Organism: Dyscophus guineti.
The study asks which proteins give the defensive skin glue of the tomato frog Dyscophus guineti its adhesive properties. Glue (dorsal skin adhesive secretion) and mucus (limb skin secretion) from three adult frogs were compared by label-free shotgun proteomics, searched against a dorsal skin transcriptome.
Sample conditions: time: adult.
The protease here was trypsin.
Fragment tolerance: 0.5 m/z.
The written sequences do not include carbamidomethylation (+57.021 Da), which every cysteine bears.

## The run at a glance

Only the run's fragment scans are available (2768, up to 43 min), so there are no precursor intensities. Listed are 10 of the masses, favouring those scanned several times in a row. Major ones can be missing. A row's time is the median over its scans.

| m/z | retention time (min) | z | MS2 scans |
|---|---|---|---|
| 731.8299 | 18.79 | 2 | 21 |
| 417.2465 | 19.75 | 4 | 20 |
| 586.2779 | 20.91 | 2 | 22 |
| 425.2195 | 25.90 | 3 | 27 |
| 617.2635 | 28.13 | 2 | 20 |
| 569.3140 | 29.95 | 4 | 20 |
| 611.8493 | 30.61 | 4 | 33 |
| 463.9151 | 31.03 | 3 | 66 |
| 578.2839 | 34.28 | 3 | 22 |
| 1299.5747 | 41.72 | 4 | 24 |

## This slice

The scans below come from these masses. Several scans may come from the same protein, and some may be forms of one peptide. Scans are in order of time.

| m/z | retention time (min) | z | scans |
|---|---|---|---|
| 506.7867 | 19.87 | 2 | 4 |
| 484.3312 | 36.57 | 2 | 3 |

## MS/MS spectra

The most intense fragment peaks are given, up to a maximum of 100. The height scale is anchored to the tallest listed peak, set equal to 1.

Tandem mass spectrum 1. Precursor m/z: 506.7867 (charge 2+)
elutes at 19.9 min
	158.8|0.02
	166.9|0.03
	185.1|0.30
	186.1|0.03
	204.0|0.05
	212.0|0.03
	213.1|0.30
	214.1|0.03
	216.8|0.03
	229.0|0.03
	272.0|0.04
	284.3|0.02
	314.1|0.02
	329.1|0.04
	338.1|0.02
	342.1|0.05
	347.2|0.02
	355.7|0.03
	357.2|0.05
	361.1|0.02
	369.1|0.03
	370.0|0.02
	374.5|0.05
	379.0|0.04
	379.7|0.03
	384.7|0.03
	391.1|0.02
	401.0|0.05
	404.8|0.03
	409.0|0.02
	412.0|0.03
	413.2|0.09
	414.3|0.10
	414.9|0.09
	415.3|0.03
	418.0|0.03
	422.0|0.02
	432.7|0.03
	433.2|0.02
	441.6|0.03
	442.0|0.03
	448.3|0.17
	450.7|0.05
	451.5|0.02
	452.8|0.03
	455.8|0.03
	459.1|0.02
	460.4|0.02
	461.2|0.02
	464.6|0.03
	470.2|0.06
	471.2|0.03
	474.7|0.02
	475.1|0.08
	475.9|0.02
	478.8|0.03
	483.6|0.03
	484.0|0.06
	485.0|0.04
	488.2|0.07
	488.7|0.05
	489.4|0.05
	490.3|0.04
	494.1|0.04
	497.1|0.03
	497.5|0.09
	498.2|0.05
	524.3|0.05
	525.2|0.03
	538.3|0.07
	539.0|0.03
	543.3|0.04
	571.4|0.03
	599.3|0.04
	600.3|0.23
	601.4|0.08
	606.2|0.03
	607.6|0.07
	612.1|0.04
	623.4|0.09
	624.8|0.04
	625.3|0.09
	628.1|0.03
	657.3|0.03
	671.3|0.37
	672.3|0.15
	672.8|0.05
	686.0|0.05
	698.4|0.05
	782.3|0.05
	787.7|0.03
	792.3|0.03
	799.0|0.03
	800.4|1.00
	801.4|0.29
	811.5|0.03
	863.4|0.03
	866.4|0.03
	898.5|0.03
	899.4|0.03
Marked peaks: nothing assigned
ID: unidentified

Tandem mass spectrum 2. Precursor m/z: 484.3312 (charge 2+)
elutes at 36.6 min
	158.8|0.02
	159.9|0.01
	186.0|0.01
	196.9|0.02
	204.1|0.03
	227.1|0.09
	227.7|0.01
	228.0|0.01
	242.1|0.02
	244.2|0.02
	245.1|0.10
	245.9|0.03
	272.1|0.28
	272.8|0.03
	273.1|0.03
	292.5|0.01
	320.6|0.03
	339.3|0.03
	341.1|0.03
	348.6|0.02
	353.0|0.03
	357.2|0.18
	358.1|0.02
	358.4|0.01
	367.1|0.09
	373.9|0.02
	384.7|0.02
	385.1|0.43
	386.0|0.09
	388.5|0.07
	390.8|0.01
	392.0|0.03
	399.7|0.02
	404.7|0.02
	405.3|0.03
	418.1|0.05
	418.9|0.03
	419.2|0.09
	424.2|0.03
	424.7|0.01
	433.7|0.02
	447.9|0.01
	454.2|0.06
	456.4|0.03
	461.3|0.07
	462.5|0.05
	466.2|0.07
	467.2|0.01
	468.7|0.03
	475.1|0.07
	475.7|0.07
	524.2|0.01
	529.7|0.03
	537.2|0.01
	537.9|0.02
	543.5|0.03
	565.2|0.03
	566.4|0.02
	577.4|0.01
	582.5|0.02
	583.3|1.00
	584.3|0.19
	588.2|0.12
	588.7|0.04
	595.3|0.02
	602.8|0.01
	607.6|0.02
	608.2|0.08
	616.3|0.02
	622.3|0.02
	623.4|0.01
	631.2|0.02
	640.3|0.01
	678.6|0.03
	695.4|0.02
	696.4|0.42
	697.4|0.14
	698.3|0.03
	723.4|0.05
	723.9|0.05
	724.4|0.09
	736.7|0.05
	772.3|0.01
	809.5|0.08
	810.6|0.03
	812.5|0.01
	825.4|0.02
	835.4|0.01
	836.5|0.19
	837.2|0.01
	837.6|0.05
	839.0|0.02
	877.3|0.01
Marked peaks: nothing assigned
ID: unknown

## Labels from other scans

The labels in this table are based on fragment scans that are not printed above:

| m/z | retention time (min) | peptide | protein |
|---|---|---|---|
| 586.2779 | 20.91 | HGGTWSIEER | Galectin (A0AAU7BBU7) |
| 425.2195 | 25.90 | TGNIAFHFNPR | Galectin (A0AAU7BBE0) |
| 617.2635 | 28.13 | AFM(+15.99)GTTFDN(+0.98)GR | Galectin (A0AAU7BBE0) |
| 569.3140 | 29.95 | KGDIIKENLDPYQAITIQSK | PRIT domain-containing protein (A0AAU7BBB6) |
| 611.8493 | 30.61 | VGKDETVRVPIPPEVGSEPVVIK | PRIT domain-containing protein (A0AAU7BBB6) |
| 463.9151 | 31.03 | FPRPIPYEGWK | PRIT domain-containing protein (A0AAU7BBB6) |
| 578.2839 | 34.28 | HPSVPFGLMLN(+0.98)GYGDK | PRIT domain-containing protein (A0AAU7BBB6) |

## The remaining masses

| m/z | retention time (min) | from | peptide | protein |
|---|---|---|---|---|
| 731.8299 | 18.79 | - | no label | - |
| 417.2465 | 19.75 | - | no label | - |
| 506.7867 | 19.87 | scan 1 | no label | - |
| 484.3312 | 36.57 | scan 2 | no label | - |
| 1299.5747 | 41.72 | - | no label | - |